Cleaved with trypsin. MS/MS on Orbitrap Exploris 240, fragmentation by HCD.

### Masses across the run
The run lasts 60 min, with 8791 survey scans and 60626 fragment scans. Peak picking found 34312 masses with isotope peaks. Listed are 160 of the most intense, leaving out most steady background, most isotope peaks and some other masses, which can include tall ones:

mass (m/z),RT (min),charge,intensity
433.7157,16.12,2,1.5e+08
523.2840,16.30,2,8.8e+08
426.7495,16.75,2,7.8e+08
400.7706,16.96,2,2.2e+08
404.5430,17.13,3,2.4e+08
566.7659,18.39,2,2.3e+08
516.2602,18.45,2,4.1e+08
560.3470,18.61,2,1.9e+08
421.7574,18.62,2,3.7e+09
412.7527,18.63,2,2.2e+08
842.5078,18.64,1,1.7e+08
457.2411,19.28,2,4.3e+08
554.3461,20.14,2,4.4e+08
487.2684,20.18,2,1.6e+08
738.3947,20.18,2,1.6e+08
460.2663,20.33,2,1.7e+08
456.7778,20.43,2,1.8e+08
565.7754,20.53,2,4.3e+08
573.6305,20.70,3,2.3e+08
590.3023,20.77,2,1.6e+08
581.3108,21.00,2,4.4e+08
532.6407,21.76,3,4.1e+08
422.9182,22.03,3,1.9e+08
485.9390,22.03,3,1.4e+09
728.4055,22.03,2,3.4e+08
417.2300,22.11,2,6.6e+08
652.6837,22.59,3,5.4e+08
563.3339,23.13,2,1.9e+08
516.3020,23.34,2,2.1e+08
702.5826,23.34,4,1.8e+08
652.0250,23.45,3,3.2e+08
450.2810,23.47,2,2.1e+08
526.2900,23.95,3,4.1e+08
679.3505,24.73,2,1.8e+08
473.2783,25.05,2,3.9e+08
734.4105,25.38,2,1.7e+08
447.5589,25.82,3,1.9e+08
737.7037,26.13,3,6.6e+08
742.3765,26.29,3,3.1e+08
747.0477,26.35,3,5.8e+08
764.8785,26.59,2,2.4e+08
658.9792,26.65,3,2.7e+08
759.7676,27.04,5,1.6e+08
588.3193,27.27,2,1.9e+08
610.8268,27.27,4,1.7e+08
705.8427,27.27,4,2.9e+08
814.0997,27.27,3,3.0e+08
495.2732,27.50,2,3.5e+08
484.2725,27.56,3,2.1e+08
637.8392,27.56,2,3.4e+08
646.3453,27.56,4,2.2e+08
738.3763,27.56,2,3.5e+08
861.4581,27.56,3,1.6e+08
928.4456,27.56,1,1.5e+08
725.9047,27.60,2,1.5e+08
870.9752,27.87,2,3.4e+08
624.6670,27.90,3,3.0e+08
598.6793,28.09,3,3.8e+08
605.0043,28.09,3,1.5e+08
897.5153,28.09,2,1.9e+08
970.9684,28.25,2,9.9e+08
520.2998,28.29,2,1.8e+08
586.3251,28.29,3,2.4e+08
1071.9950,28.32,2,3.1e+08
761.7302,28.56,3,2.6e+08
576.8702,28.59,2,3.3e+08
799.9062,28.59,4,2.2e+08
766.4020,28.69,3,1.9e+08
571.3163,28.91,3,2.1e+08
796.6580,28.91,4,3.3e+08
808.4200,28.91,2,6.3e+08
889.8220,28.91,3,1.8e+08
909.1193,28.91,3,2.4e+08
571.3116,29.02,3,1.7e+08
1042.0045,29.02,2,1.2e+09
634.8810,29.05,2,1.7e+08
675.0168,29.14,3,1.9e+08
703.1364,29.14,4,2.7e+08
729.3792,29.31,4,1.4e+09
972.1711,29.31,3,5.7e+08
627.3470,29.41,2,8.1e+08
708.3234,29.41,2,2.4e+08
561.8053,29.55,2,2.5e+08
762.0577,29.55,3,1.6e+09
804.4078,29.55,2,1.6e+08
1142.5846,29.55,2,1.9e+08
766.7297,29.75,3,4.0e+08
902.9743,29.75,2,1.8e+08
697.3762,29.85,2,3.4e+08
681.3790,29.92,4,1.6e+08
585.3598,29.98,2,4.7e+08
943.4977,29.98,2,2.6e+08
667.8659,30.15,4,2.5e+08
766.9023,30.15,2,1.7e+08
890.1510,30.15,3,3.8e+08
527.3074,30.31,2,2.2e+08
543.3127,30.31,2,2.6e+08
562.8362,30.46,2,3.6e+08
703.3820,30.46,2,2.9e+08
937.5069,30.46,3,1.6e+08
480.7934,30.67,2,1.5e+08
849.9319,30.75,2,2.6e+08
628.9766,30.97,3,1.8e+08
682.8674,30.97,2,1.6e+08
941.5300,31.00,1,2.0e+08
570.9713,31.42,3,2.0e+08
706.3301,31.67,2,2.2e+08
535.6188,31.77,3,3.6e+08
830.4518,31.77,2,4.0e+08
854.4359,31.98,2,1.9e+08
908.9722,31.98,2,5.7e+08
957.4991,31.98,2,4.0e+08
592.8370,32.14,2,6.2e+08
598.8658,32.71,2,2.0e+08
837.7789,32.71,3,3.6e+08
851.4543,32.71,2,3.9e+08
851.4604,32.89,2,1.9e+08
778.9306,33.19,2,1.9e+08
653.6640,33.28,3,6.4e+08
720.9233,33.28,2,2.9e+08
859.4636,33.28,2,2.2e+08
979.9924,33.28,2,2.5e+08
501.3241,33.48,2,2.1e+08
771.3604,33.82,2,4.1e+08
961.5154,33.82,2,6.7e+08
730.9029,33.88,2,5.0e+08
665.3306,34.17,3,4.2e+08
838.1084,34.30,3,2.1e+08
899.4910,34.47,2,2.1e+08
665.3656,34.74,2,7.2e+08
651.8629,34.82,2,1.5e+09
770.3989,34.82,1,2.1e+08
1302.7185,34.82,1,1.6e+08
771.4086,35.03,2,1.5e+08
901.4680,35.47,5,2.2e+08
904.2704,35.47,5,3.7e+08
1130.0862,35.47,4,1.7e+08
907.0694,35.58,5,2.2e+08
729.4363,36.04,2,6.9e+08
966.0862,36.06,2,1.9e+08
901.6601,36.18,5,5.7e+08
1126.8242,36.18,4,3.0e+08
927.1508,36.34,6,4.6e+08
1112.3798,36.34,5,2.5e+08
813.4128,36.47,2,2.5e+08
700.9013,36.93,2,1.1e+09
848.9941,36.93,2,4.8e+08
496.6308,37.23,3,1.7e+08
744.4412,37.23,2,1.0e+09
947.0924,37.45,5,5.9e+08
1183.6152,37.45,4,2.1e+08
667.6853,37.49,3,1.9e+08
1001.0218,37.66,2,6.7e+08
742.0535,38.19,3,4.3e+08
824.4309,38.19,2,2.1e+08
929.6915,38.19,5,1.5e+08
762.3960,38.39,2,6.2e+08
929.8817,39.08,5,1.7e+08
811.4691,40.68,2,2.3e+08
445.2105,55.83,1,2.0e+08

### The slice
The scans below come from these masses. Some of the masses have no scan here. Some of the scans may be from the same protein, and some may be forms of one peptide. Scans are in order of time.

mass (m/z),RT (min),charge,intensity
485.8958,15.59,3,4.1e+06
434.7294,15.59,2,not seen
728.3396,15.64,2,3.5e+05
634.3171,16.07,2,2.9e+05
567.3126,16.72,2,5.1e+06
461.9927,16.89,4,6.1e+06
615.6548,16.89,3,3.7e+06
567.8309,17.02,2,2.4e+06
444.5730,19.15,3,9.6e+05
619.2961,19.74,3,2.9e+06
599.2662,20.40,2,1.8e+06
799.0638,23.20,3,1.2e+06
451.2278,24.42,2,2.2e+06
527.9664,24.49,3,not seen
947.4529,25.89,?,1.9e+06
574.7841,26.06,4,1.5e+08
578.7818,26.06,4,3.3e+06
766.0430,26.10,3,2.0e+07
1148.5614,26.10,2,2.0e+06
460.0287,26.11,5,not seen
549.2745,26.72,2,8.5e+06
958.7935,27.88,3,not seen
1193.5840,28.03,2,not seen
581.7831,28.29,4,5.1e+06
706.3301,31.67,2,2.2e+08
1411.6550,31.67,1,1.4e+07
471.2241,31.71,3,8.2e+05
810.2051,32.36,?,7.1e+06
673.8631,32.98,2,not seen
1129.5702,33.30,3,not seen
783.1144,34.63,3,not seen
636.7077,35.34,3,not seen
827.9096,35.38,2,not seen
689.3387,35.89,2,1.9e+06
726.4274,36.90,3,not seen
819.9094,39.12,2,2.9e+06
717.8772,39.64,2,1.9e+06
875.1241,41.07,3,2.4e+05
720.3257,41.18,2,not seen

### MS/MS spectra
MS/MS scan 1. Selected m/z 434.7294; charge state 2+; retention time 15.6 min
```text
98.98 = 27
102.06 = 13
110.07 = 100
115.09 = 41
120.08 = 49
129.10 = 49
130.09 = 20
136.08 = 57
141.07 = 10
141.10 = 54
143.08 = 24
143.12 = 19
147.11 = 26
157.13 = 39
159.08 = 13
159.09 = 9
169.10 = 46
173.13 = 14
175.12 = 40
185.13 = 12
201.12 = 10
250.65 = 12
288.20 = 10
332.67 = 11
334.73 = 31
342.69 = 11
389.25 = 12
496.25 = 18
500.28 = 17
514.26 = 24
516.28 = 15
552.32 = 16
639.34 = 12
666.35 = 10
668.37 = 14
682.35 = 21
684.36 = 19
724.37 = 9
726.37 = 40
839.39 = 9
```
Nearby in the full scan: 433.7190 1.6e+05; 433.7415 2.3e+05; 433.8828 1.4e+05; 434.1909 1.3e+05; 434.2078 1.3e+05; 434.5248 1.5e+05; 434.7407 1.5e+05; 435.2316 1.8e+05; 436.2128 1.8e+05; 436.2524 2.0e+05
Proposed peptide: AASSYLTR - 99%
Fragment annotation: y(1) at 175.12; y(3) at 389.25; y(4) at 552.32; y(5) at 639.34; y(6) at 726.37; b(2) at 143.08; a(2) at 115.09; imm. Y at 136.08

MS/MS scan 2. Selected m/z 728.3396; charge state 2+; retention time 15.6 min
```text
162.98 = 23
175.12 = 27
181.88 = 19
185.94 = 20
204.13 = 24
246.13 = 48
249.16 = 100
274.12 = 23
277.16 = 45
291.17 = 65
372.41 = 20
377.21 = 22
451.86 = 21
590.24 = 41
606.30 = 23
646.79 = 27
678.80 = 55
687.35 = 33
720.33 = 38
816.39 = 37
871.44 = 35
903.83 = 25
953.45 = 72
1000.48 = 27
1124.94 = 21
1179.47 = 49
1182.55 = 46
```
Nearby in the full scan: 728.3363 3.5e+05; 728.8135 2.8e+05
Proposed peptide: VC[Propionamide]TQHEYFTTR - 99%
Fragment annotation: y(1) at 175.12; y(3) at 377.21; y(5) at 687.35; y(6) at 816.39; y(7) at 953.45; y(9) at 1182.55; y(10) 2+ at 678.80; b(2) at 274.12; a(2) at 246.13

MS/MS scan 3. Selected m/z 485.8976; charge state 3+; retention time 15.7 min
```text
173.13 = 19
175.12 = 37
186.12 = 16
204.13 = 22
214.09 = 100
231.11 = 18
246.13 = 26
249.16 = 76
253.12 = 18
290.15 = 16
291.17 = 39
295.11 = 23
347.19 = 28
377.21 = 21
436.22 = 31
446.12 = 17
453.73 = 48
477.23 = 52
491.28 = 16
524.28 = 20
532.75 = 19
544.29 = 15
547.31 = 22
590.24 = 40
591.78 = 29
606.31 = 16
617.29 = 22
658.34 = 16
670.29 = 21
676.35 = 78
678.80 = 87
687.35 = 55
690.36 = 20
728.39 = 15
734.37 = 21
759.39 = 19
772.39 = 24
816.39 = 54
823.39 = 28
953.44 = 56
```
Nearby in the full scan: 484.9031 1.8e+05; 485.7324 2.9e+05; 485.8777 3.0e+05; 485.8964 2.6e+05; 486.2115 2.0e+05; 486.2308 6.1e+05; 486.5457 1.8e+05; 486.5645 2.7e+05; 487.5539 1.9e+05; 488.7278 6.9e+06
Same neutral mass as scan 2, at another charge and at about the same time. The peaks in common include that scan's y(1), y(3), y(5), y(6), y(7) and y(10) 2+.
Proposed peptide: VC[Propionamide]TQHEYFTTR - 90%
Fragment annotation: y(1) at 175.12; y(3) at 377.21; y(4) at 524.28; y(5) at 687.35; y(6) at 816.39; y(7) at 953.44; y(7) 2+ at 477.23; y(9) 2+ at 591.78; y(10) 2+ at 678.80; y(10)-NH3 2+ at 670.29; a(2) at 246.13
Further peaks fit a co-eluting peptide: FM[Oxidation]ETVAEK, charge 2, m/z 485.73; its peaks: b(2) at 295.11; y(3) at 347.19; y(5) at 547.31; y(6) at 676.35; y(7) at 823.39

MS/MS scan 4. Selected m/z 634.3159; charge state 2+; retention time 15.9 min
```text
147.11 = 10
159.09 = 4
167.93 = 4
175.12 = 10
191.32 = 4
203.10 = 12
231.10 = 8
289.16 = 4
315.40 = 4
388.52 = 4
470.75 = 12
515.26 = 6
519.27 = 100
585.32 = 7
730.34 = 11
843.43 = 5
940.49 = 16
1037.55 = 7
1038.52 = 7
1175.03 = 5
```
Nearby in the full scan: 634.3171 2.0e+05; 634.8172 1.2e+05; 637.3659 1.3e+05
Proposed peptide: TEPPLNTPENR - 99%
Fragment annotation: y(1) at 175.12; y(2) at 289.16; y(4) at 515.26; y(6) at 730.34; y(7) at 843.43; y(8) at 940.49; y(8) 2+ at 470.75; y(9) 2+ at 519.27; b(2) at 231.10; a(2) at 203.10

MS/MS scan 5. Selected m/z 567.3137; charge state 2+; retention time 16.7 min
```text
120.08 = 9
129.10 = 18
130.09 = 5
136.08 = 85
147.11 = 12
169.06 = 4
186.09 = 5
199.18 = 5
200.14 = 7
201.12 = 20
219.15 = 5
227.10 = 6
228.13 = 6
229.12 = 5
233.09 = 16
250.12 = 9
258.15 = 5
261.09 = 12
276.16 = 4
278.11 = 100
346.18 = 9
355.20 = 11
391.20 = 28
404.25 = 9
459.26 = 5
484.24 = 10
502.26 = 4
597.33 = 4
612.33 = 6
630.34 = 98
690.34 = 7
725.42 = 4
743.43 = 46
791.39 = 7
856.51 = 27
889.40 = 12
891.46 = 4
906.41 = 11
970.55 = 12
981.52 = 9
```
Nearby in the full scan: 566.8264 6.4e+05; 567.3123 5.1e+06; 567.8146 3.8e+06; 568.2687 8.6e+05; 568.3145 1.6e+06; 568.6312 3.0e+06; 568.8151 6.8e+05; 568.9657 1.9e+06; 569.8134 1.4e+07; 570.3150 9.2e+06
Proposed peptide: YNILPEKEK - 99%
Fragment annotation: y(1) at 147.11; y(2) at 276.16; y(3) at 404.25; y(5) at 630.34; y(6) at 743.43; y(7) at 856.51; y(8) at 970.55; b(2) at 278.11; b(3) at 391.20; y(1)-H2O at 129.10; y(1)-NH3 at 130.09; y(2)-H2O at 258.15; y(5)-H2O at 612.33; y(6)-H2O at 725.42; b(2)-NH3 at 261.09; a(2) at 250.12; internal-NI-CO at 200.14; internal-PE at 227.10; internal-NI at 228.13; internal-PEK at 355.20; internal-PEKE at 484.24; imm. Y at 136.08

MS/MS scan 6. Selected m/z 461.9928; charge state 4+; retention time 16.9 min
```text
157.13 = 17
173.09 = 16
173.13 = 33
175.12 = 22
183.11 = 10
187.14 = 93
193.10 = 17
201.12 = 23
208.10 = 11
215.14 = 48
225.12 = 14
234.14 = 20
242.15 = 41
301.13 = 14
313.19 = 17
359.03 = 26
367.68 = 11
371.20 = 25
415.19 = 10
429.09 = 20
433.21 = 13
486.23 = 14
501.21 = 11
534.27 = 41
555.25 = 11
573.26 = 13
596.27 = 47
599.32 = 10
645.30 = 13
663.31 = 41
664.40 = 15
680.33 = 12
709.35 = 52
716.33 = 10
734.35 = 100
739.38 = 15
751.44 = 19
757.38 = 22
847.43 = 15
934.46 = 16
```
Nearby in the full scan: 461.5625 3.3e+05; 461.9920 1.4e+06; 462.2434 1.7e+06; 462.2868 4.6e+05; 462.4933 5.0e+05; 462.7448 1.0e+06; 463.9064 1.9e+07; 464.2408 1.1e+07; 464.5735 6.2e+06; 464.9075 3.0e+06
Proposed peptide: LQALKDGGGASLAEYHSK - 99%
Fragment annotation: y(2) at 234.14; y(3) at 371.20; y(4) at 534.27; y(5) at 663.31; y(6) at 734.35; y(6) 2+ at 367.68; y(7) at 847.43; y(8) at 934.46; b(2) at 242.15; b(3) at 313.19; y(5)-H2O at 645.30; y(6)-H2O at 716.33; b(2)-NH3 at 225.12; internal-AEYH at 501.21

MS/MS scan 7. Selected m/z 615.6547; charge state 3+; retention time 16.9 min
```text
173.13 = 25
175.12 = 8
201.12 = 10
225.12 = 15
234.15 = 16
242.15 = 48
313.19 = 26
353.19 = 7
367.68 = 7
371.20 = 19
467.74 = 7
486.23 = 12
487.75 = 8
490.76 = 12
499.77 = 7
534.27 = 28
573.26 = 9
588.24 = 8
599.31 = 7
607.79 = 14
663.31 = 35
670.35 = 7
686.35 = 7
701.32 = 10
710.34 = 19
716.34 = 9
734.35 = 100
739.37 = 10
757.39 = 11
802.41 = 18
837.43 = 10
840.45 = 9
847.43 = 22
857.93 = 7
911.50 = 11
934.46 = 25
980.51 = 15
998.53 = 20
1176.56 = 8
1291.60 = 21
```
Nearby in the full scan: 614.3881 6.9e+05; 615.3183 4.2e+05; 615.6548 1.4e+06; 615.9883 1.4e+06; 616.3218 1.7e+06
Same neutral mass as scan 6, in a different charge state and at about the same time. Shared peaks include scan 6's y(2), y(3), y(4), y(5), y(6), y(6) 2+, y(7) and y(8).
Proposed peptide: LQALKDGGGASLAEYHSK - 99%
Fragment annotation: y(2) at 234.15; y(3) at 371.20; y(4) at 534.27; y(5) at 663.31; y(6) at 734.35; y(6) 2+ at 367.68; y(7) at 847.43; y(8) at 934.46; y(8) 2+ at 467.74; y(12) at 1176.56; y(13) at 1291.60; y(14) 2+ at 710.34; y(16) 2+ at 802.41; b(2) at 242.15; b(3) at 313.19; b(9) at 840.45; b(10) at 911.50; b(11) at 998.53; b(11) 2+ at 499.77; y(3)-H2O at 353.19; y(6)-H2O at 716.34; y(17)-NH3 2+ at 857.93; b(2)-NH3 at 225.12; b(11)-H2O at 980.51; b(11)-H2O 2+ at 490.76; internal-SL-CO at 173.13; internal-SL at 201.12

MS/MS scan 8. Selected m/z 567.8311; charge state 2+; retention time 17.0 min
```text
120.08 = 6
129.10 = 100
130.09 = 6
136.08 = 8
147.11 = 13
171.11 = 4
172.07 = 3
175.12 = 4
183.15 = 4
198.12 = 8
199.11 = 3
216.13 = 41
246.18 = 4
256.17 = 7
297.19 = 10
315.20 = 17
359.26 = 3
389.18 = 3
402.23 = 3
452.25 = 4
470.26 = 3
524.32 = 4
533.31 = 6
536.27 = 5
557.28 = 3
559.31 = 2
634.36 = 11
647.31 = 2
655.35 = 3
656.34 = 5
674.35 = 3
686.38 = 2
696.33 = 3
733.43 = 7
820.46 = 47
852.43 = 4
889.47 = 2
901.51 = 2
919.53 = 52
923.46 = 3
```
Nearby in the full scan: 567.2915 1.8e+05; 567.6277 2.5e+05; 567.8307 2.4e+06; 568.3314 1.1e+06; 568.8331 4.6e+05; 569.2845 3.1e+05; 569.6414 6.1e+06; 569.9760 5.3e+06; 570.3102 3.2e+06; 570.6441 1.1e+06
Proposed peptide: SKVSVTC[Propionamide]LVK - 99%
Fragment annotation: y(1) at 147.11; y(2) at 246.18; y(3) at 359.26; y(4) at 533.31; y(5) at 634.36; y(6) at 733.43; y(7) at 820.46; y(8) at 919.53; y(9) 2+ at 524.32; b(2) at 216.13; b(3) at 315.20; b(4) at 402.23; y(1)-H2O at 129.10; y(1)-NH3 at 130.09; b(2)-H2O at 198.12; b(2)-NH3 at 199.11; b(3)-H2O at 297.19; prec-NH3 2+ at 559.31; internal-TC[Propionamide]L at 389.18

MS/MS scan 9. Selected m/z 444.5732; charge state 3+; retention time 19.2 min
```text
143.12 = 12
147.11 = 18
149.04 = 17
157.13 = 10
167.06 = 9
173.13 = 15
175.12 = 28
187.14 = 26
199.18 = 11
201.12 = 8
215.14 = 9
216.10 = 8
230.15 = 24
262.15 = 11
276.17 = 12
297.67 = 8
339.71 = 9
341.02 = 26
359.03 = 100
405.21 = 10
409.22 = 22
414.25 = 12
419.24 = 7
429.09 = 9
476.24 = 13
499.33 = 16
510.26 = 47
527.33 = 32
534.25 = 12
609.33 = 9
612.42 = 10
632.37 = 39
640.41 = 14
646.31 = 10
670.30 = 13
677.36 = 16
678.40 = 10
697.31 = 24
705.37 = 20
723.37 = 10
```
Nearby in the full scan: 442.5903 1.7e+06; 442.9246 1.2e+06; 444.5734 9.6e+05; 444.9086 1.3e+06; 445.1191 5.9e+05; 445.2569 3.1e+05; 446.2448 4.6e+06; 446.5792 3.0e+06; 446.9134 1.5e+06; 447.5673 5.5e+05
Proposed peptide: VAGGLGPGGSLGSFR - 60%
Fragment annotation: y(1) at 175.12; y(3) at 409.22; y(7) at 723.37; b(8) at 609.33; y(7)-H2O at 705.37; a(2) at 143.12

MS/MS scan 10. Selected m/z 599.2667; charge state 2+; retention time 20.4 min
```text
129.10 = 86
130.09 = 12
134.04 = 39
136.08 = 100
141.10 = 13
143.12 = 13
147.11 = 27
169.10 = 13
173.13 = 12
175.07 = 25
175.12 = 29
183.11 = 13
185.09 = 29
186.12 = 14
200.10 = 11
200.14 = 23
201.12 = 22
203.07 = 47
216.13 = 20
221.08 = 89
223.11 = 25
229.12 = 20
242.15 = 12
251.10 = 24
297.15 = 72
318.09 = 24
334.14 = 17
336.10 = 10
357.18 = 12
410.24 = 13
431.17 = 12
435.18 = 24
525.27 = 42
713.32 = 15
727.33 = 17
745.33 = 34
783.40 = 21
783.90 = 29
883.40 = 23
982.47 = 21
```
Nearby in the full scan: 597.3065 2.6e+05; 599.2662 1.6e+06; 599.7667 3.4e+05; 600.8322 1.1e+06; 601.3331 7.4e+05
Proposed peptide: YSTTPAQLDSD - 99%
Fragment annotation: y(1) at 134.04; y(2) at 221.08; y(3) at 336.10; y(7) at 745.33; b(2) at 251.10; y(2)-H2O at 203.07; y(3)-H2O at 318.09; y(4)-H2O at 431.17; y(7)-H2O at 727.33; b(3)-H2O at 334.14; b(4)-H2O at 435.18; a(2) at 223.11; internal-PA-CO at 141.10; internal-PA at 169.10; internal-AQ at 200.10; internal-LD-CO at 201.12; internal-LD at 229.12; internal-QL at 242.15; internal-PAQ at 297.15; internal-QLD at 357.18; internal-PAQL at 410.24; internal-PAQLD at 525.27; imm. Y at 136.08

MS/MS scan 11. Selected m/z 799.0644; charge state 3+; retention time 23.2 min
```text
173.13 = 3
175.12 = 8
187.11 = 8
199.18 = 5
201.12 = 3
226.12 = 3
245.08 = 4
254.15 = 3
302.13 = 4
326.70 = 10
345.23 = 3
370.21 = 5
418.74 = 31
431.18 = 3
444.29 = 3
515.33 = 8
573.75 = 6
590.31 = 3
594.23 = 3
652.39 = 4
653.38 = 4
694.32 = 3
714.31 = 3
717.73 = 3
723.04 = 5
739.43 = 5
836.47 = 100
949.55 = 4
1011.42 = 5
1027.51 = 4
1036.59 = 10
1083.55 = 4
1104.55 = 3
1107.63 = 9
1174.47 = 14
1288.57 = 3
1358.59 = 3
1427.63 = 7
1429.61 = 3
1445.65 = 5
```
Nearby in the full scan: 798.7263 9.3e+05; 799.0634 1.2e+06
Proposed peptide: SVDEYKDC[Propionamide]YLASIPSHAVVAR selected as M+1 - 99%
Fragment annotation: y(1) at 175.12; y(3) at 345.23; y(4) at 444.29; y(5) at 515.33; y(6) at 652.39; y(6) 2+ at 326.70; y(7) at 739.43; y(7) 2+ at 370.21; y(8) at 836.47; y(8) 2+ at 418.74; y(9) at 949.55; y(10) at 1036.59; y(11) at 1107.63; y(19) 2+ at 1104.55; b(2) at 187.11; b(3) at 302.13; b(4) at 431.18; b(5) at 594.23; b(8) at 1011.42; b(9) at 1174.47; b(11) at 1358.59; b(12) at 1445.65; b(12)-H2O at 1427.63; b(12)-H2O 2+ at 714.31; internal-SI-CO at 173.13; internal-SI at 201.12; internal-DE at 245.08

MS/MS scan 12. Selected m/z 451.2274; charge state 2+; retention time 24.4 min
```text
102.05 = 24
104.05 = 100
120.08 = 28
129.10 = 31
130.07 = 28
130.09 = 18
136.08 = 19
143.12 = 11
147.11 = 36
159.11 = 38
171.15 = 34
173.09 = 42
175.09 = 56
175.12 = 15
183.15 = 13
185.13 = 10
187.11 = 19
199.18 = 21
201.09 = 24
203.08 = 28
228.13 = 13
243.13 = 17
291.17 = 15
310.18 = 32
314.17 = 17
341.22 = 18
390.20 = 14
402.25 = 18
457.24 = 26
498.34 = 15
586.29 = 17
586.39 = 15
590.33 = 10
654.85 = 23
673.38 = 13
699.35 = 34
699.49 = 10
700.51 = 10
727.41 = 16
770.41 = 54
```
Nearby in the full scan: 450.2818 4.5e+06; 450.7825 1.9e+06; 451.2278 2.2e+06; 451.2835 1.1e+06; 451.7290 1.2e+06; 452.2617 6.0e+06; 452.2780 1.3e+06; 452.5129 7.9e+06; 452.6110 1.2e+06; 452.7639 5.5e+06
Proposed peptide: MALEFYK - 99%
Fragment annotation: y(1) at 147.11; y(2) at 310.18; y(3) at 457.24; y(4) at 586.29; y(6) at 770.41; b(2) at 203.08; y(1)-H2O at 129.10; y(1)-NH3 at 130.09; a(2) at 175.09; internal-AL at 185.13; internal-LE at 243.13; internal-ALE at 314.17; internal-LEF at 390.20; imm. E at 102.05; imm. M at 104.05; imm. F at 120.08; imm. Y at 136.08

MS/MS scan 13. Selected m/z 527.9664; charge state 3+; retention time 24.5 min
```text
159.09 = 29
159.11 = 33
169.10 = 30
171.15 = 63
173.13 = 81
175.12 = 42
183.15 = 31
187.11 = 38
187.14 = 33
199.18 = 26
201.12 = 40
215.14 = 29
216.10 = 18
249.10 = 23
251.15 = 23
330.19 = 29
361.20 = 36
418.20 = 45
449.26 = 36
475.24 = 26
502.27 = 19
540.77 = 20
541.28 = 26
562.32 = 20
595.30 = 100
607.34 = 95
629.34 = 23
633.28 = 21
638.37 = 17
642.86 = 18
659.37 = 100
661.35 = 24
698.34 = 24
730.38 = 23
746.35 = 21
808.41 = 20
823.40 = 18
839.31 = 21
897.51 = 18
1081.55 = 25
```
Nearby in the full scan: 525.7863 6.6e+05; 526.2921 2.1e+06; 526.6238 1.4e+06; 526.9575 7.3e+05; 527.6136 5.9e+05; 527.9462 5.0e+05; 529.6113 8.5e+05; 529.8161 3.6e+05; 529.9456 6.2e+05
Proposed peptide: SLPAPLDHINLHVR - 90%
Fragment annotation: y(1) at 175.12; y(5) at 638.37; y(8) 2+ at 502.27; y(10) 2+ at 607.34; y(11) 2+ at 642.86; b(2) at 201.12; a(2) at 173.13

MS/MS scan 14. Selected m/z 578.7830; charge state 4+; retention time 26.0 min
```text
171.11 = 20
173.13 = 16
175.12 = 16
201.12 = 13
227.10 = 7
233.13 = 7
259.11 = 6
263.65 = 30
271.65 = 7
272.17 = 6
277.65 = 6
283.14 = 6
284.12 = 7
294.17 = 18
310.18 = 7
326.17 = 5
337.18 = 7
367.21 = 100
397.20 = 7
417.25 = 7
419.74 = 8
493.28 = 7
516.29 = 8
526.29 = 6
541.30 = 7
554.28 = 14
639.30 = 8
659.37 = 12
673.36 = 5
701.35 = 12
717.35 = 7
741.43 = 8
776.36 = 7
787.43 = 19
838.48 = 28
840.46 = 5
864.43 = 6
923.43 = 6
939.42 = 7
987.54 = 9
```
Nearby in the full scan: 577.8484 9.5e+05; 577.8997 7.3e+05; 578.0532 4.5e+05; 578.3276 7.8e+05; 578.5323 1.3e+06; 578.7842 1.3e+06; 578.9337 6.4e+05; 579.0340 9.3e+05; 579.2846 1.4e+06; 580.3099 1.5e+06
Proposed peptide: RHPYFYGP[Oxidation]ELLFHAEEYK - 35%
Fragment annotation: y(2) at 310.18; y(5) at 639.30; y(6) at 776.36; y(7) at 923.43; b(2) at 294.17; b(4) at 554.28; b(4) 2+ at 277.65; b(5) at 701.35; a(4) at 526.29; a(5) at 673.36

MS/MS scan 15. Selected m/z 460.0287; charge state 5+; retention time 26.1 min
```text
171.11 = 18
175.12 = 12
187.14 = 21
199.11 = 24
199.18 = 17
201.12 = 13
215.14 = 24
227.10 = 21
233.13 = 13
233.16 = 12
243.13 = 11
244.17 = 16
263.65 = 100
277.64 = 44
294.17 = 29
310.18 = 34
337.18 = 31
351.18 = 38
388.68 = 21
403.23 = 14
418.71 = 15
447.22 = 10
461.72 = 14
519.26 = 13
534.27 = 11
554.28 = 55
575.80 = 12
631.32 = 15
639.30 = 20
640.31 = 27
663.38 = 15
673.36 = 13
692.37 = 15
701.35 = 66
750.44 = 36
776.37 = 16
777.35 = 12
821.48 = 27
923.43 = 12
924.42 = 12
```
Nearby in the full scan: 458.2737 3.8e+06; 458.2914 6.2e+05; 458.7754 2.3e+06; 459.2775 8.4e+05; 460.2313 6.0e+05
Proposed peptide: RHPYFYGPELLFHAEEYK - 90%
Fragment annotation: y(2) at 310.18; y(5) at 639.30; y(6) at 776.37; y(6) 2+ at 388.68; y(7) at 923.43; b(2) at 294.17; b(4) at 554.28; b(4) 2+ at 277.64; b(5) at 701.35; b(5) 2+ at 351.18; a(5) at 673.36

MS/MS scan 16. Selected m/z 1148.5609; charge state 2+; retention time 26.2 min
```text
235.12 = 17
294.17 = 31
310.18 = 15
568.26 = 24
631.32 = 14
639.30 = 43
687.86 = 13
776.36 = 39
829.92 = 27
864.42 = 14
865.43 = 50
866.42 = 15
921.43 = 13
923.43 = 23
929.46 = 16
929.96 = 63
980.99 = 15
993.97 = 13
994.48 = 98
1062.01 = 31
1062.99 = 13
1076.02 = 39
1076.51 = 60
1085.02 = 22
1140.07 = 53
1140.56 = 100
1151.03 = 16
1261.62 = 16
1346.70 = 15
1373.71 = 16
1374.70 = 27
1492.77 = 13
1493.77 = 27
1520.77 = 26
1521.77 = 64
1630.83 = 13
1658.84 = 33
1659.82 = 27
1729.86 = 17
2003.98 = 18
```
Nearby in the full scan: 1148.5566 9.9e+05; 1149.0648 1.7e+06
Same neutral mass as scan 15, at another charge and at about the same time. Shared peaks include scan 15's b(2), y(2), y(5), y(6) and y(7).
Proposed peptide: RHPYFYGPELLFHAEEYK - 99%
Fragment annotation: y(2) at 310.18; y(4) at 568.26; y(5) at 639.30; y(6) at 776.36; y(7) at 923.43; b(2) at 294.17; b(6) at 864.42; b(7) at 921.43; b(11) at 1373.71; b(12) at 1520.77; b(15) 2+ at 929.46; b(16) 2+ at 993.97; y(10)-NH3 at 1261.62; y(17)-NH3 2+ at 1062.01; a(12) at 1492.77

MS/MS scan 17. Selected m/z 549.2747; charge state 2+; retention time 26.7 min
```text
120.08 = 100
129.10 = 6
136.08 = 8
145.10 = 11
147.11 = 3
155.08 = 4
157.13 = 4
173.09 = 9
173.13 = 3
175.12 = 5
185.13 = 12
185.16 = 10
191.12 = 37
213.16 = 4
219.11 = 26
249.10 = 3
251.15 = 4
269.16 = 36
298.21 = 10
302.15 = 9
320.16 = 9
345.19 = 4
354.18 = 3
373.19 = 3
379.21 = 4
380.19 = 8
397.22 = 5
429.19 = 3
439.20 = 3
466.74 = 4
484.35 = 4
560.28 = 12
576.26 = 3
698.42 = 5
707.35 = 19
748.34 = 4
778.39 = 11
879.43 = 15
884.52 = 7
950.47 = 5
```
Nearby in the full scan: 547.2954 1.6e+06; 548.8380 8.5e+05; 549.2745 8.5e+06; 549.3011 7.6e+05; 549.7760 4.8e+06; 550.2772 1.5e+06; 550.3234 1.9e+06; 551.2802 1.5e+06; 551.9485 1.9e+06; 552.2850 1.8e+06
Proposed peptide: FATAFYQHL - 99%
Fragment annotation: y(2) at 269.16; y(3) at 397.22; y(4) at 560.28; y(5) at 707.35; y(5) 2+ at 354.18; y(6) at 778.39; y(7) at 879.43; y(8) at 950.47; b(2) at 219.11; b(3) at 320.16; y(2)-H2O at 251.15; y(3)-H2O at 379.21; y(3)-NH3 at 380.19; y(8)-H2O 2+ at 466.74; b(3)-H2O at 302.15; b(4)-H2O at 373.19; a(2) at 191.12; internal-AT-CO at 145.10; internal-AT-H2O at 155.08; internal-AT at 173.09; internal-YQH at 429.19; internal-FYQ at 439.20; internal-FYQH at 576.26; imm. F at 120.08; imm. Y at 136.08

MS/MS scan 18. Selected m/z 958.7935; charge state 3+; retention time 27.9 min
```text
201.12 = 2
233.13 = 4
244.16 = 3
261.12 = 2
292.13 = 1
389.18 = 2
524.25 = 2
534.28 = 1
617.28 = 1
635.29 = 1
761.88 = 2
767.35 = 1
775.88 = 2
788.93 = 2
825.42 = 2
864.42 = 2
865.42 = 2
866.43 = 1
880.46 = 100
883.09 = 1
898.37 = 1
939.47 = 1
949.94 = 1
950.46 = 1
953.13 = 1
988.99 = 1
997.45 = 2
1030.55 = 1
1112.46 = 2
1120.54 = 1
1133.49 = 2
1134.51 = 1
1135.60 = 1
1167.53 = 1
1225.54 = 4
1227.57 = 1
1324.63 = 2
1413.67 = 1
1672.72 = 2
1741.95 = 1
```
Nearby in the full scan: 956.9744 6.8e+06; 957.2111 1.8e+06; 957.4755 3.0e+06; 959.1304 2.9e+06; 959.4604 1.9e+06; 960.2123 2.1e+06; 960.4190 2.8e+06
Proposed peptide: IDSLLENDRQQTHVLDVMQDSFDR - 90%
Fragment annotation: y(4) at 524.25; y(7) at 898.37; y(8) at 997.45; y(9) at 1112.46; y(10) at 1225.54; y(11) at 1324.63; b(13) 2+ at 775.88; b(14) 2+ at 825.42; b(16) 2+ at 939.47; b(17) 2+ at 988.99; b(13)-NH3 2+ at 767.35; b(20)-NH3 2+ at 1167.53; a(2) at 201.12; prec-NH3 3+ at 953.13

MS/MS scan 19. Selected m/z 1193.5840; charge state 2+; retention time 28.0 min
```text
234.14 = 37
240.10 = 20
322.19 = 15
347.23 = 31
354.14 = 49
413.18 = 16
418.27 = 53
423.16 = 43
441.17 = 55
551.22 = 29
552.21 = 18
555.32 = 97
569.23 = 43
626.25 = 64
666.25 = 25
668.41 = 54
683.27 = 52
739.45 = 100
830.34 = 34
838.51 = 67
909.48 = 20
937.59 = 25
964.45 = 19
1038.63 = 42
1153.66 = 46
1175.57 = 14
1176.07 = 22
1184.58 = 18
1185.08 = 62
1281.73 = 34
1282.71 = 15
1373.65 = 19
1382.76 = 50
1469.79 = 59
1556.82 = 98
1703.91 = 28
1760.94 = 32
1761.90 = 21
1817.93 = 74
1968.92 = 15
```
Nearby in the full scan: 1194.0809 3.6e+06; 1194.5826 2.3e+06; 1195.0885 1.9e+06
Proposed peptide: [Gln->pyro-Glu]-QQNSQGGFSSTQDTVVALHALSK - 99%
Fragment annotation: y(2) at 234.14; y(3) at 347.23; y(4) at 418.27; y(5) at 555.32; y(6) at 668.41; y(7) at 739.45; y(8) at 838.51; y(9) at 937.59; y(10) at 1038.63; y(11) at 1153.66; y(12) at 1281.73; y(13) at 1382.76; y(14) at 1469.79; y(15) at 1556.82; y(16) at 1703.91; y(18) at 1817.93; y(18) 2+ at 909.48; b(2) at 240.10; b(3) at 354.14; b(4) at 441.17; b(5) at 569.23; b(6) at 626.25; b(7) at 683.27; b(8) at 830.34; b(19) at 1968.92; b(4)-H2O at 423.16; b(5)-H2O at 551.22; b(5)-NH3 at 552.21; b(7)-NH3 at 666.25; a(4) at 413.18; prec-H2O 2+ at 1184.58; prec-NH3 2+ at 1185.08; internal-ALH at 322.19

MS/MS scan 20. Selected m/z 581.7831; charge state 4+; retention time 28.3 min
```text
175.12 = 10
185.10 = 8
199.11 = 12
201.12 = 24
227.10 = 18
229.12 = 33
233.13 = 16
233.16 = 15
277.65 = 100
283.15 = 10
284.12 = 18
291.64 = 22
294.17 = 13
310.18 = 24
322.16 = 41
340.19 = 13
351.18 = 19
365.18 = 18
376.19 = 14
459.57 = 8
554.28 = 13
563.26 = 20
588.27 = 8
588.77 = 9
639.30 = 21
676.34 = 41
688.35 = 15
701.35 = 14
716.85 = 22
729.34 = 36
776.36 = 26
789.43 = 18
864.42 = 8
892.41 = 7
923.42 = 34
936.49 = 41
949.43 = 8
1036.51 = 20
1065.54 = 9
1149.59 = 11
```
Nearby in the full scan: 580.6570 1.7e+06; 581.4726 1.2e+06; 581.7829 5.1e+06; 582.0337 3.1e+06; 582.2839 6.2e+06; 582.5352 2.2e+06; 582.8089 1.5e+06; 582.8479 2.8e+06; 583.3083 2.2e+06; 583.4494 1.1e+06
Compared with scan 16, the neutral mass is about 28.00 Da heavier. Recurring here: scan 16's y(2), y(5), y(6) and y(7). Moved by the same mass: that scan's b(2) to 322.16, b(6) to 892.41, b(7) to 949.43.
Proposed peptide: [Formyl]-RHPYFYGPELLFHAEEYK - 70%
Fragment annotation: y(2) at 310.18; y(5) at 639.30; y(6) at 776.36; y(7) at 923.42; y(8) at 1036.51; y(9) at 1149.59; y(11) 2+ at 688.35; y(12) 2+ at 716.85; b(1) at 185.10; b(2) at 322.16; b(4) 2+ at 291.64; b(5) at 729.34; b(5) 2+ at 365.18; b(6) at 892.41; b(7) at 949.43; b(9) 2+ at 588.27; b(11) 2+ at 701.35; a(2) at 294.17; internal-PE-CO at 199.11; internal-PE at 227.10; internal-GPE at 284.12; internal-PEL at 340.19; b(9) 2+ M+1 at 588.77

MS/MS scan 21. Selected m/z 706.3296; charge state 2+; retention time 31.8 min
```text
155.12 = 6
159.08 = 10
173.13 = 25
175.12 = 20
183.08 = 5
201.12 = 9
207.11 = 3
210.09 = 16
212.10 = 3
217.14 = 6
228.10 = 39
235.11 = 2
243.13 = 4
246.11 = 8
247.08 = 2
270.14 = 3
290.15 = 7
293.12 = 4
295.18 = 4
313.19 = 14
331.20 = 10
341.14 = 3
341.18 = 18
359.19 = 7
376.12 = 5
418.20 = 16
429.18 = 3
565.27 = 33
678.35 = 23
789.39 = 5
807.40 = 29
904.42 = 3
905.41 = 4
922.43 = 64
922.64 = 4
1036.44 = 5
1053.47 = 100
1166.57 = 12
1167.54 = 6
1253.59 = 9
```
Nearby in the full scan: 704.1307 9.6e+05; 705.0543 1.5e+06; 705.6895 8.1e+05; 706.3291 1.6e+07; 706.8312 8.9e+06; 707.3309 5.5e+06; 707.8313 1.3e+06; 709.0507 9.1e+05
Proposed peptide: ASSIMDELFQDR - 99%
Fragment annotation: y(1) at 175.12; y(2) at 290.15; y(3) at 418.20; y(4) at 565.27; y(5) at 678.35; y(6) at 807.40; y(7) at 922.43; y(8) at 1053.47; y(10) at 1253.59; b(2) at 159.08; b(3) at 246.11; b(4) at 359.19; y(6)-H2O at 789.39; y(7)-H2O at 904.42; y(7)-NH3 at 905.41; y(8)-NH3 at 1036.44; b(3)-H2O at 228.10; b(4)-H2O at 341.18; a(4) at 331.20; internal-SI-CO at 173.13; internal-SI at 201.12; internal-EL at 243.13; internal-MD at 247.08; internal-MDE at 376.12

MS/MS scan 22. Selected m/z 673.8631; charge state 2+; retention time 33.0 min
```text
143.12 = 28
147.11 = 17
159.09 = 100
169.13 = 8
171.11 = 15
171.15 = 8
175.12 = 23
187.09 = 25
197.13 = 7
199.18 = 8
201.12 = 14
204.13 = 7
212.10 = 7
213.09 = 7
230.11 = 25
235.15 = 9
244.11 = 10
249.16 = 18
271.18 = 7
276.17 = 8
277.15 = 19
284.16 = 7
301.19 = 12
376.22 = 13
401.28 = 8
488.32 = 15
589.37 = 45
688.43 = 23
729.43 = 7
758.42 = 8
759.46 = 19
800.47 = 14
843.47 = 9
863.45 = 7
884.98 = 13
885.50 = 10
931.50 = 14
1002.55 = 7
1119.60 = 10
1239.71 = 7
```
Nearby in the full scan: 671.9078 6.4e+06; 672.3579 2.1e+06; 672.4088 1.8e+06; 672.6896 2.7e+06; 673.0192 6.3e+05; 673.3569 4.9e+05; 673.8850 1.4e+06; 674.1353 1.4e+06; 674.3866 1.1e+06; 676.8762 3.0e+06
Proposed peptide: GLSSAMAALMLGPK - 98%
Fragment annotation: y(1) at 147.11; y(3) at 301.19; y(7) at 729.43; y(8) at 800.47; y(9) at 931.50; y(10) at 1002.55; b(2) at 171.11; y(3)-NH3 at 284.16; a(2) at 143.12

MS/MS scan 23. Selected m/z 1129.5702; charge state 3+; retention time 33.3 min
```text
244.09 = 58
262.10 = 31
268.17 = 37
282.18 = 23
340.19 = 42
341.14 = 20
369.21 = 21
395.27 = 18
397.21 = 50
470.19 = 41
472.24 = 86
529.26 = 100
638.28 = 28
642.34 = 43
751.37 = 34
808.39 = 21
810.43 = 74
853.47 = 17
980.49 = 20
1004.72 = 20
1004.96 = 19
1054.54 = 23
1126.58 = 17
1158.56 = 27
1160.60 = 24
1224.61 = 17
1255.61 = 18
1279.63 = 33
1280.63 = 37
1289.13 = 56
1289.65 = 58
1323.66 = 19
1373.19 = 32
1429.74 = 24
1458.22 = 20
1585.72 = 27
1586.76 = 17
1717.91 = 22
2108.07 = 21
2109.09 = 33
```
Proposed peptide: VSSFFSTLKEESQDKPLALPDQEPALGPLEN - 90%
Fragment annotation: y(2) at 262.10; y(4) at 472.24; y(5) at 529.26; y(6) at 642.34; y(8) at 810.43; y(12) at 1279.63; b(10) at 1126.58; b(11) at 1255.61; b(14) at 1585.72; b(19) at 2108.07; b(19) 2+ at 1054.54; b(21) 2+ at 1160.60; b(22) 2+ at 1224.61; b(23) 2+ at 1289.13; b(25) 2+ at 1373.19; b(26) 2+ at 1429.74; b(27) 2+ at 1458.22; y(2)-H2O at 244.09; b(9)-NH3 at 980.49; b(23)-NH3 2+ at 1280.63; internal-LGP at 268.17; internal-PLA at 282.18; internal-PLE at 340.19; internal-PDQ at 341.14; internal-ALPD at 397.21; internal-PDQE at 470.19; internal-PDQEPA at 638.28

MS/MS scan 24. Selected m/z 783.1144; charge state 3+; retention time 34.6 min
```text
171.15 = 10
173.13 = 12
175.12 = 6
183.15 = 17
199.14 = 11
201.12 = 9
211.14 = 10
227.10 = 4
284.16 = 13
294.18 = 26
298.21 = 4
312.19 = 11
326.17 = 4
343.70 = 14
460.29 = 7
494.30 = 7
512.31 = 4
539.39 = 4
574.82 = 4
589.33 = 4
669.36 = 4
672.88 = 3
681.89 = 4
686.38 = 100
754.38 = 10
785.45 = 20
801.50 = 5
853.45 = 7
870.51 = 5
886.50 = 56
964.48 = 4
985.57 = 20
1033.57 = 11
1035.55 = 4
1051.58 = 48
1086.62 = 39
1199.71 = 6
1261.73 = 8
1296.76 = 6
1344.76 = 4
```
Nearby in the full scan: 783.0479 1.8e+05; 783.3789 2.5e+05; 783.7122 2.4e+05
Proposed peptide: VVVKLFDSYPITVTVPEVVSR - 99%
Fragment annotation: y(1) at 175.12; y(4) at 460.29; y(5) at 589.33; y(6) at 686.38; y(6) 2+ at 343.70; y(7) at 785.45; y(8) at 886.50; y(9) at 985.57; y(10) at 1086.62; y(11) at 1199.71; y(12) at 1296.76; b(2) at 199.14; b(3) at 298.21; b(5) at 539.39; b(9) at 1051.58; b(10) 2+ at 574.82; b(11) at 1261.73; b(12) 2+ at 681.89; y(6)-NH3 at 669.36; b(8)-H2O at 870.51; b(9)-H2O at 1033.57; b(12)-H2O at 1344.76; b(12)-H2O 2+ at 672.88; a(2) at 171.15; internal-TV-CO at 173.13; internal-PI-CO at 183.15; internal-TV at 201.12; internal-PI at 211.14; internal-PE at 227.10; internal-PIT-H2O at 294.18; internal-PIT at 312.19; internal-VPE at 326.17; internal-PITVT at 512.31

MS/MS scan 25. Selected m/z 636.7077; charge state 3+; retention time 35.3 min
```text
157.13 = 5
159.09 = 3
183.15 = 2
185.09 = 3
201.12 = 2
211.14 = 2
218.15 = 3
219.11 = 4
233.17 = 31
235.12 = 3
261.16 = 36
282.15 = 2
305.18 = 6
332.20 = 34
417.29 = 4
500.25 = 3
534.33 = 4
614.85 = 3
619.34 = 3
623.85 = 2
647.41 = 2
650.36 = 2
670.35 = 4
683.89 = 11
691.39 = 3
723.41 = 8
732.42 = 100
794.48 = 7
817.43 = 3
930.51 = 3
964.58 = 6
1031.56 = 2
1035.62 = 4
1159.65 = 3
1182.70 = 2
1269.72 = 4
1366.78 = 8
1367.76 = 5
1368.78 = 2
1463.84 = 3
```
Proposed peptide: IFAIPPSFAGIFLTKSAK - 90%
Fragment annotation: y(2) at 218.15; y(3) at 305.18; y(5) at 534.33; y(6) at 647.41; y(7) at 794.48; y(9) at 964.58; y(10) at 1035.62; y(11) at 1182.70; y(12) at 1269.72; y(13) at 1366.78; y(13) 2+ at 683.89; y(14) at 1463.84; y(14) 2+ at 732.42; b(2) at 261.16; b(3) at 332.20; y(2)-NH3 at 201.12; y(14)-H2O 2+ at 723.41; a(2) at 233.17; internal-IP-CO at 183.15; internal-PS at 185.09; internal-IP at 211.14; internal-FA at 219.11; internal-PPS at 282.15; internal-PPSFA at 500.25

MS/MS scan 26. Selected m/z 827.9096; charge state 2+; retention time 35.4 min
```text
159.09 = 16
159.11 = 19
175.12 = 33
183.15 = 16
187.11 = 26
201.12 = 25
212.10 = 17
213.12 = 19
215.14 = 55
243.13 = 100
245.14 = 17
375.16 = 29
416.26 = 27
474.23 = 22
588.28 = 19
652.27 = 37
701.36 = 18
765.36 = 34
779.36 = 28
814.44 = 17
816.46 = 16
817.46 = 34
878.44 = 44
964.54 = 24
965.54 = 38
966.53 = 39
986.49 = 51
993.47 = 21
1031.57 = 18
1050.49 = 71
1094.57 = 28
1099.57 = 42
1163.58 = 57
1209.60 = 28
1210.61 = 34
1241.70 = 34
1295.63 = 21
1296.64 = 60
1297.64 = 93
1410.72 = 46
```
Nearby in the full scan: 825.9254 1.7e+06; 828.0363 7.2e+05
Proposed peptide: ASFSVLGDILGSAM[Oxidation]RD - 90%
Fragment annotation: y(6) at 652.27; y(7) at 765.36; y(8) at 878.44; y(9) at 993.47; y(10) at 1050.49; y(11) at 1163.58; y(6)-CH4SO at 588.28; y(7)-CH4SO at 701.36; y(10)-CH4SO at 986.49; y(11)-CH4SO at 1099.57; b(4)-H2O at 375.16; b(5)-H2O at 474.23

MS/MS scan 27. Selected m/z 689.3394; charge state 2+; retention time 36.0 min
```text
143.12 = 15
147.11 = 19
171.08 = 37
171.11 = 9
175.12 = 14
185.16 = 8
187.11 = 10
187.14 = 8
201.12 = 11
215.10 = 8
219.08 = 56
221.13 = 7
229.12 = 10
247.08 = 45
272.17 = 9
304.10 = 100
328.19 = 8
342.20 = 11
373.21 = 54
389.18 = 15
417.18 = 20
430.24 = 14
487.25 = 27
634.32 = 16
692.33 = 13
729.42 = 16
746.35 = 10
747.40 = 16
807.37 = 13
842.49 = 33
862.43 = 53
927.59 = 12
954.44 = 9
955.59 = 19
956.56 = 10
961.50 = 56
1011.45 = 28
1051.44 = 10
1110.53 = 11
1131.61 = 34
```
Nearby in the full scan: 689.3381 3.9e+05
Proposed peptide: DMGLVDLFNPEK - 99%
Fragment annotation: y(1) at 147.11; y(3) at 373.21; y(4) at 487.25; y(5) at 634.32; y(6) at 747.40; y(7) at 862.43; y(8) at 961.50; y(10) at 1131.61; b(2) at 247.08; b(3) at 304.10; b(4) at 417.18; a(2) at 219.08; a(4) at 389.18; internal-GL-CO at 143.12; internal-GL at 171.11; internal-VD-CO at 187.11; internal-DL-CO at 201.12; internal-VD at 215.10; internal-DL at 229.12; internal-LVD at 328.19

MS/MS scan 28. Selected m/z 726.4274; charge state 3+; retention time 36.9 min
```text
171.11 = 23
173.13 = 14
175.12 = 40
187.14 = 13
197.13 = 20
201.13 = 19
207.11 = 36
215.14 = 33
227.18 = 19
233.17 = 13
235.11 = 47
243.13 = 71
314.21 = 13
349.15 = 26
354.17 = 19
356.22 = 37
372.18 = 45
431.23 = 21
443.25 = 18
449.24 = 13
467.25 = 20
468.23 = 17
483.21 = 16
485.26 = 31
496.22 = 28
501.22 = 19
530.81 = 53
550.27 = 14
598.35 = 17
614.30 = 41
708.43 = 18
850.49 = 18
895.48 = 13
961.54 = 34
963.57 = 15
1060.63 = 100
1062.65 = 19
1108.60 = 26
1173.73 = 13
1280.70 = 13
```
Proposed peptide: AYITISLLEIPLAATHPVVR - 90%
Fragment annotation: y(1) at 175.12; y(6) at 708.43; y(8) at 850.49; y(9) at 963.57; y(10) at 1060.63; y(10) 2+ at 530.81; y(11) at 1173.73; b(2) at 235.11; b(4) at 449.24; b(4)-H2O at 431.23; a(2) at 207.11; internal-ISL at 314.21; internal-LLE at 356.22; internal-SLLE at 443.25

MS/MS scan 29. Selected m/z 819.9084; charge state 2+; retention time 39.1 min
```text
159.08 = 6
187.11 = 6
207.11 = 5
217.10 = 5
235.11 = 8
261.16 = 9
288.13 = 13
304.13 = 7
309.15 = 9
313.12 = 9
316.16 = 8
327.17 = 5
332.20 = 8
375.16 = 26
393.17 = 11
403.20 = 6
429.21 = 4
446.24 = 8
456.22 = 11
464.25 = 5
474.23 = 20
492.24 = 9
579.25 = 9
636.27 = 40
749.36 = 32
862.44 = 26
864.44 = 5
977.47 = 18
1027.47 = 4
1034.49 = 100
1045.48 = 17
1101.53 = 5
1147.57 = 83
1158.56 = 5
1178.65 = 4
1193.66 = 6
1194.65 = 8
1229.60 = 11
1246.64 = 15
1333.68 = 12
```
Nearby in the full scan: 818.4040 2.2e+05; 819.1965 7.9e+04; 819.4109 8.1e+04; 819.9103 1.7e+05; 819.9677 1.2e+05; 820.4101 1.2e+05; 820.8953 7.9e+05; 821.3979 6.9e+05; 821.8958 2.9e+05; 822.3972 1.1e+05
Against scan 26, the neutral mass is about 16.00 Da lighter. Shifted by that mass: scan 26's y(6) to 636.27, y(7) to 749.36, y(8) to 862.44, y(9) to 977.47, y(10) to 1034.49.
Proposed peptide: ASFSVLGDILGSAMRD - 99%
Fragment annotation: y(5) at 579.25; y(6) at 636.27; y(7) at 749.36; y(8) at 862.44; y(9) at 977.47; y(10) at 1034.49; y(11) at 1147.57; y(12) at 1246.64; y(13) at 1333.68; b(2) at 159.08; b(4) at 393.17; b(3)-H2O at 288.13; b(4)-H2O at 375.16; b(5)-H2O at 474.23; internal-SV at 187.11; internal-SF-CO at 207.11; internal-SF-H2O at 217.10; internal-SF at 235.11

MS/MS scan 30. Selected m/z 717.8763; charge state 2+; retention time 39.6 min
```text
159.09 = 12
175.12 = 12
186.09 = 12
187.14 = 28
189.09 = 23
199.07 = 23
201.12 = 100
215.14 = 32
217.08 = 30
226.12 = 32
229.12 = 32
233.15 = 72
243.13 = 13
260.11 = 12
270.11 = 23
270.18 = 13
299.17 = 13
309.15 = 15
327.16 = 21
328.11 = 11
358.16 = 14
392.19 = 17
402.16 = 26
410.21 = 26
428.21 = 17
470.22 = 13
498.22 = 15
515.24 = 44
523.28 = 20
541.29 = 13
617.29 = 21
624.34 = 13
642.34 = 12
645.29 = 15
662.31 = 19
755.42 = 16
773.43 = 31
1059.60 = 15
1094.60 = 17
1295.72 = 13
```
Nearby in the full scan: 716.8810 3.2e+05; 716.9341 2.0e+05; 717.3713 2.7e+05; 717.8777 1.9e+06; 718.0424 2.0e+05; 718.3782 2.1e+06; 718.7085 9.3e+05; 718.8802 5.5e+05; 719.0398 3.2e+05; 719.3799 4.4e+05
Proposed peptide: DTANLFPQTTLTL - 90%
Fragment annotation: y(2) at 233.15; y(7) at 773.43; b(2) at 217.08; b(4) at 402.16; b(5) at 515.24; b(6) at 662.31; y(2)-H2O at 215.14; y(7)-H2O at 755.42; b(2)-H2O at 199.07; b(3)-H2O at 270.11; b(5)-NH3 at 498.22; a(2) at 189.09; internal-AN at 186.09; internal-PQ at 226.12; internal-ANL at 299.17; internal-PQT-H2O at 309.15; internal-PQT at 327.16; internal-PQTT at 428.21; internal-PQTTL at 541.29

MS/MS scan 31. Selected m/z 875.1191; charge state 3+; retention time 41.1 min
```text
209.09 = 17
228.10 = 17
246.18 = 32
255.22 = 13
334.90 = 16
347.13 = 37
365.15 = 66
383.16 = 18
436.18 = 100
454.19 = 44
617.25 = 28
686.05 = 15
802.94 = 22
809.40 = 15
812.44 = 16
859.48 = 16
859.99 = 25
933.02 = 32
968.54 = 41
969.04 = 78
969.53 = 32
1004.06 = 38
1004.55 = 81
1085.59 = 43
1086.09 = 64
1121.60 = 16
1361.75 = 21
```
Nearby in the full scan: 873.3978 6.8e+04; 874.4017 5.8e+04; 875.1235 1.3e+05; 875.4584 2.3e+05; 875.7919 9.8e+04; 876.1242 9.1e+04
Proposed peptide: [Gln->pyro-Glu]-QPSSAYAAFLSRPPSTWLTAYVVK - 90%
Fragment annotation: y(2) at 246.18; y(12) at 1361.75; y(14) 2+ at 802.94; y(15) 2+ at 859.48; y(16) 2+ at 933.02; y(17) 2+ at 968.54; y(18) 2+ at 1004.06; y(19) 2+ at 1085.59; b(2) at 209.09; b(4) at 383.16; b(5) at 454.19; b(6) at 617.25; b(4)-H2O at 365.15; b(5)-H2O at 436.18; y(15) 2+ M+1 at 859.99; y(17) 2+ M+1 at 969.04; y(19) 2+ M+1 at 1086.09

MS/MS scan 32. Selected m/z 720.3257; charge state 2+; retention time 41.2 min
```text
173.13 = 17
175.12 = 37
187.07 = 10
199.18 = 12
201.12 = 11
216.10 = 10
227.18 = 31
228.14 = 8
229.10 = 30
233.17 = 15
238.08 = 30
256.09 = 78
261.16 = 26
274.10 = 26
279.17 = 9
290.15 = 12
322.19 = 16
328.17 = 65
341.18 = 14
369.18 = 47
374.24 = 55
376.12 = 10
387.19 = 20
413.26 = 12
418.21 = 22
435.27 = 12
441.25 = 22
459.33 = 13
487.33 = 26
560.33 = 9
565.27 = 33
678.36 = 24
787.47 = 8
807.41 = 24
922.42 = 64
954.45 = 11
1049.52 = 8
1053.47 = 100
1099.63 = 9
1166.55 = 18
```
Relative to scan 21, this peptide measures about 27.99 Da heavier. Recurring here: scan 21's y(1), y(2), y(3), y(4), y(5), y(6), y(7) and y(8). Moved by the same mass: that scan's b(2) to 187.07, b(3) to 274.10, b(4) to 387.19.
Proposed peptide: [Formyl]-ASSIMDELFQDR - 90%
Fragment annotation: y(1) at 175.12; y(2) at 290.15; y(3) at 418.21; y(4) at 565.27; y(5) at 678.36; y(6) at 807.41; y(7) at 922.42; y(8) at 1053.47; y(9) at 1166.55; b(2) at 187.07; b(3) at 274.10; b(4) at 387.19; b(3)-H2O at 256.09; b(4)-H2O at 369.18; internal-SI-CO at 173.13; internal-SI at 201.12; internal-LF-CO at 233.17; internal-LF at 261.16; internal-MDE at 376.12

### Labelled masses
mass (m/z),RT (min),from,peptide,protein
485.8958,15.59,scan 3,VC[Propionamide]TQHEYFTTR,-
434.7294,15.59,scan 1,AASSYLTR,-
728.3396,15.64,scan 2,VC[Propionamide]TQHEYFTTR,-
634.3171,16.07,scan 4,TEPPLNTPENR,Actr3 (or a close relative)
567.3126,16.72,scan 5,YNILPEKEK,-
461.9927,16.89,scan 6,LQALKDGGGASLAEYHSK,-
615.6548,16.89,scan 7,LQALKDGGGASLAEYHSK,-
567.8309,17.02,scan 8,SKVSVTC[Propionamide]LVK,-
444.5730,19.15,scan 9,VAGGLGPGGSLGSFR (uncertain),-
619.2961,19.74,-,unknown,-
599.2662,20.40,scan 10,YSTTPAQLDSD,-
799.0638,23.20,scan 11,SVDEYKDC[Propionamide]YLASIPSHAVVAR selected as M+1,-
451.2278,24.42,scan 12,MALEFYK,-
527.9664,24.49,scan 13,SLPAPLDHINLHVR,-
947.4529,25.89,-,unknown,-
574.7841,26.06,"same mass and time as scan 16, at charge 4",RHPYFYGPELLFHAEEYK,-
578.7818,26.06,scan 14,RHPYFYGP[Oxidation]ELLFHAEEYK (only a guess),-
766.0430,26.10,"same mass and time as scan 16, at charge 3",RHPYFYGPELLFHAEEYK,-
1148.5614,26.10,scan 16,RHPYFYGPELLFHAEEYK,-
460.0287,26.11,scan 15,RHPYFYGPELLFHAEEYK,-
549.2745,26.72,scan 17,FATAFYQHL,-
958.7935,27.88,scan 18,IDSLLENDRQQTHVLDVMQDSFDR,-
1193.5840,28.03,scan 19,[Gln->pyro-Glu]-QQNSQGGFSSTQDTVVALHALSK,-
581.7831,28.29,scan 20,[Formyl]-RHPYFYGPELLFHAEEYK (uncertain),-
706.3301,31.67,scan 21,ASSIMDELFQDR,-
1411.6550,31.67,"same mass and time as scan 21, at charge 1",ASSIMDELFQDR,-
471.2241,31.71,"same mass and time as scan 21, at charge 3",ASSIMDELFQDR,-
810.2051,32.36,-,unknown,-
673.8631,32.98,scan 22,GLSSAMAALMLGPK,-
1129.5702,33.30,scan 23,VSSFFSTLKEESQDKPLALPDQEPALGPLEN,-
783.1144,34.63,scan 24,VVVKLFDSYPITVTVPEVVSR,-
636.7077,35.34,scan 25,IFAIPPSFAGIFLTKSAK,-
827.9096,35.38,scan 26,ASFSVLGDILGSAM[Oxidation]RD,-
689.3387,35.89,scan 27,DMGLVDLFNPEK,-
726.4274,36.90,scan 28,AYITISLLEIPLAATHPVVR,-
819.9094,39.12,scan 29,ASFSVLGDILGSAMRD,-
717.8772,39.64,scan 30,DTANLFPQTTLTL,-
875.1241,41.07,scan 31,[Gln->pyro-Glu]-QPSSAYAAFLSRPPSTWLTAYVVK,-
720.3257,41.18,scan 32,[Formyl]-ASSIMDELFQDR,-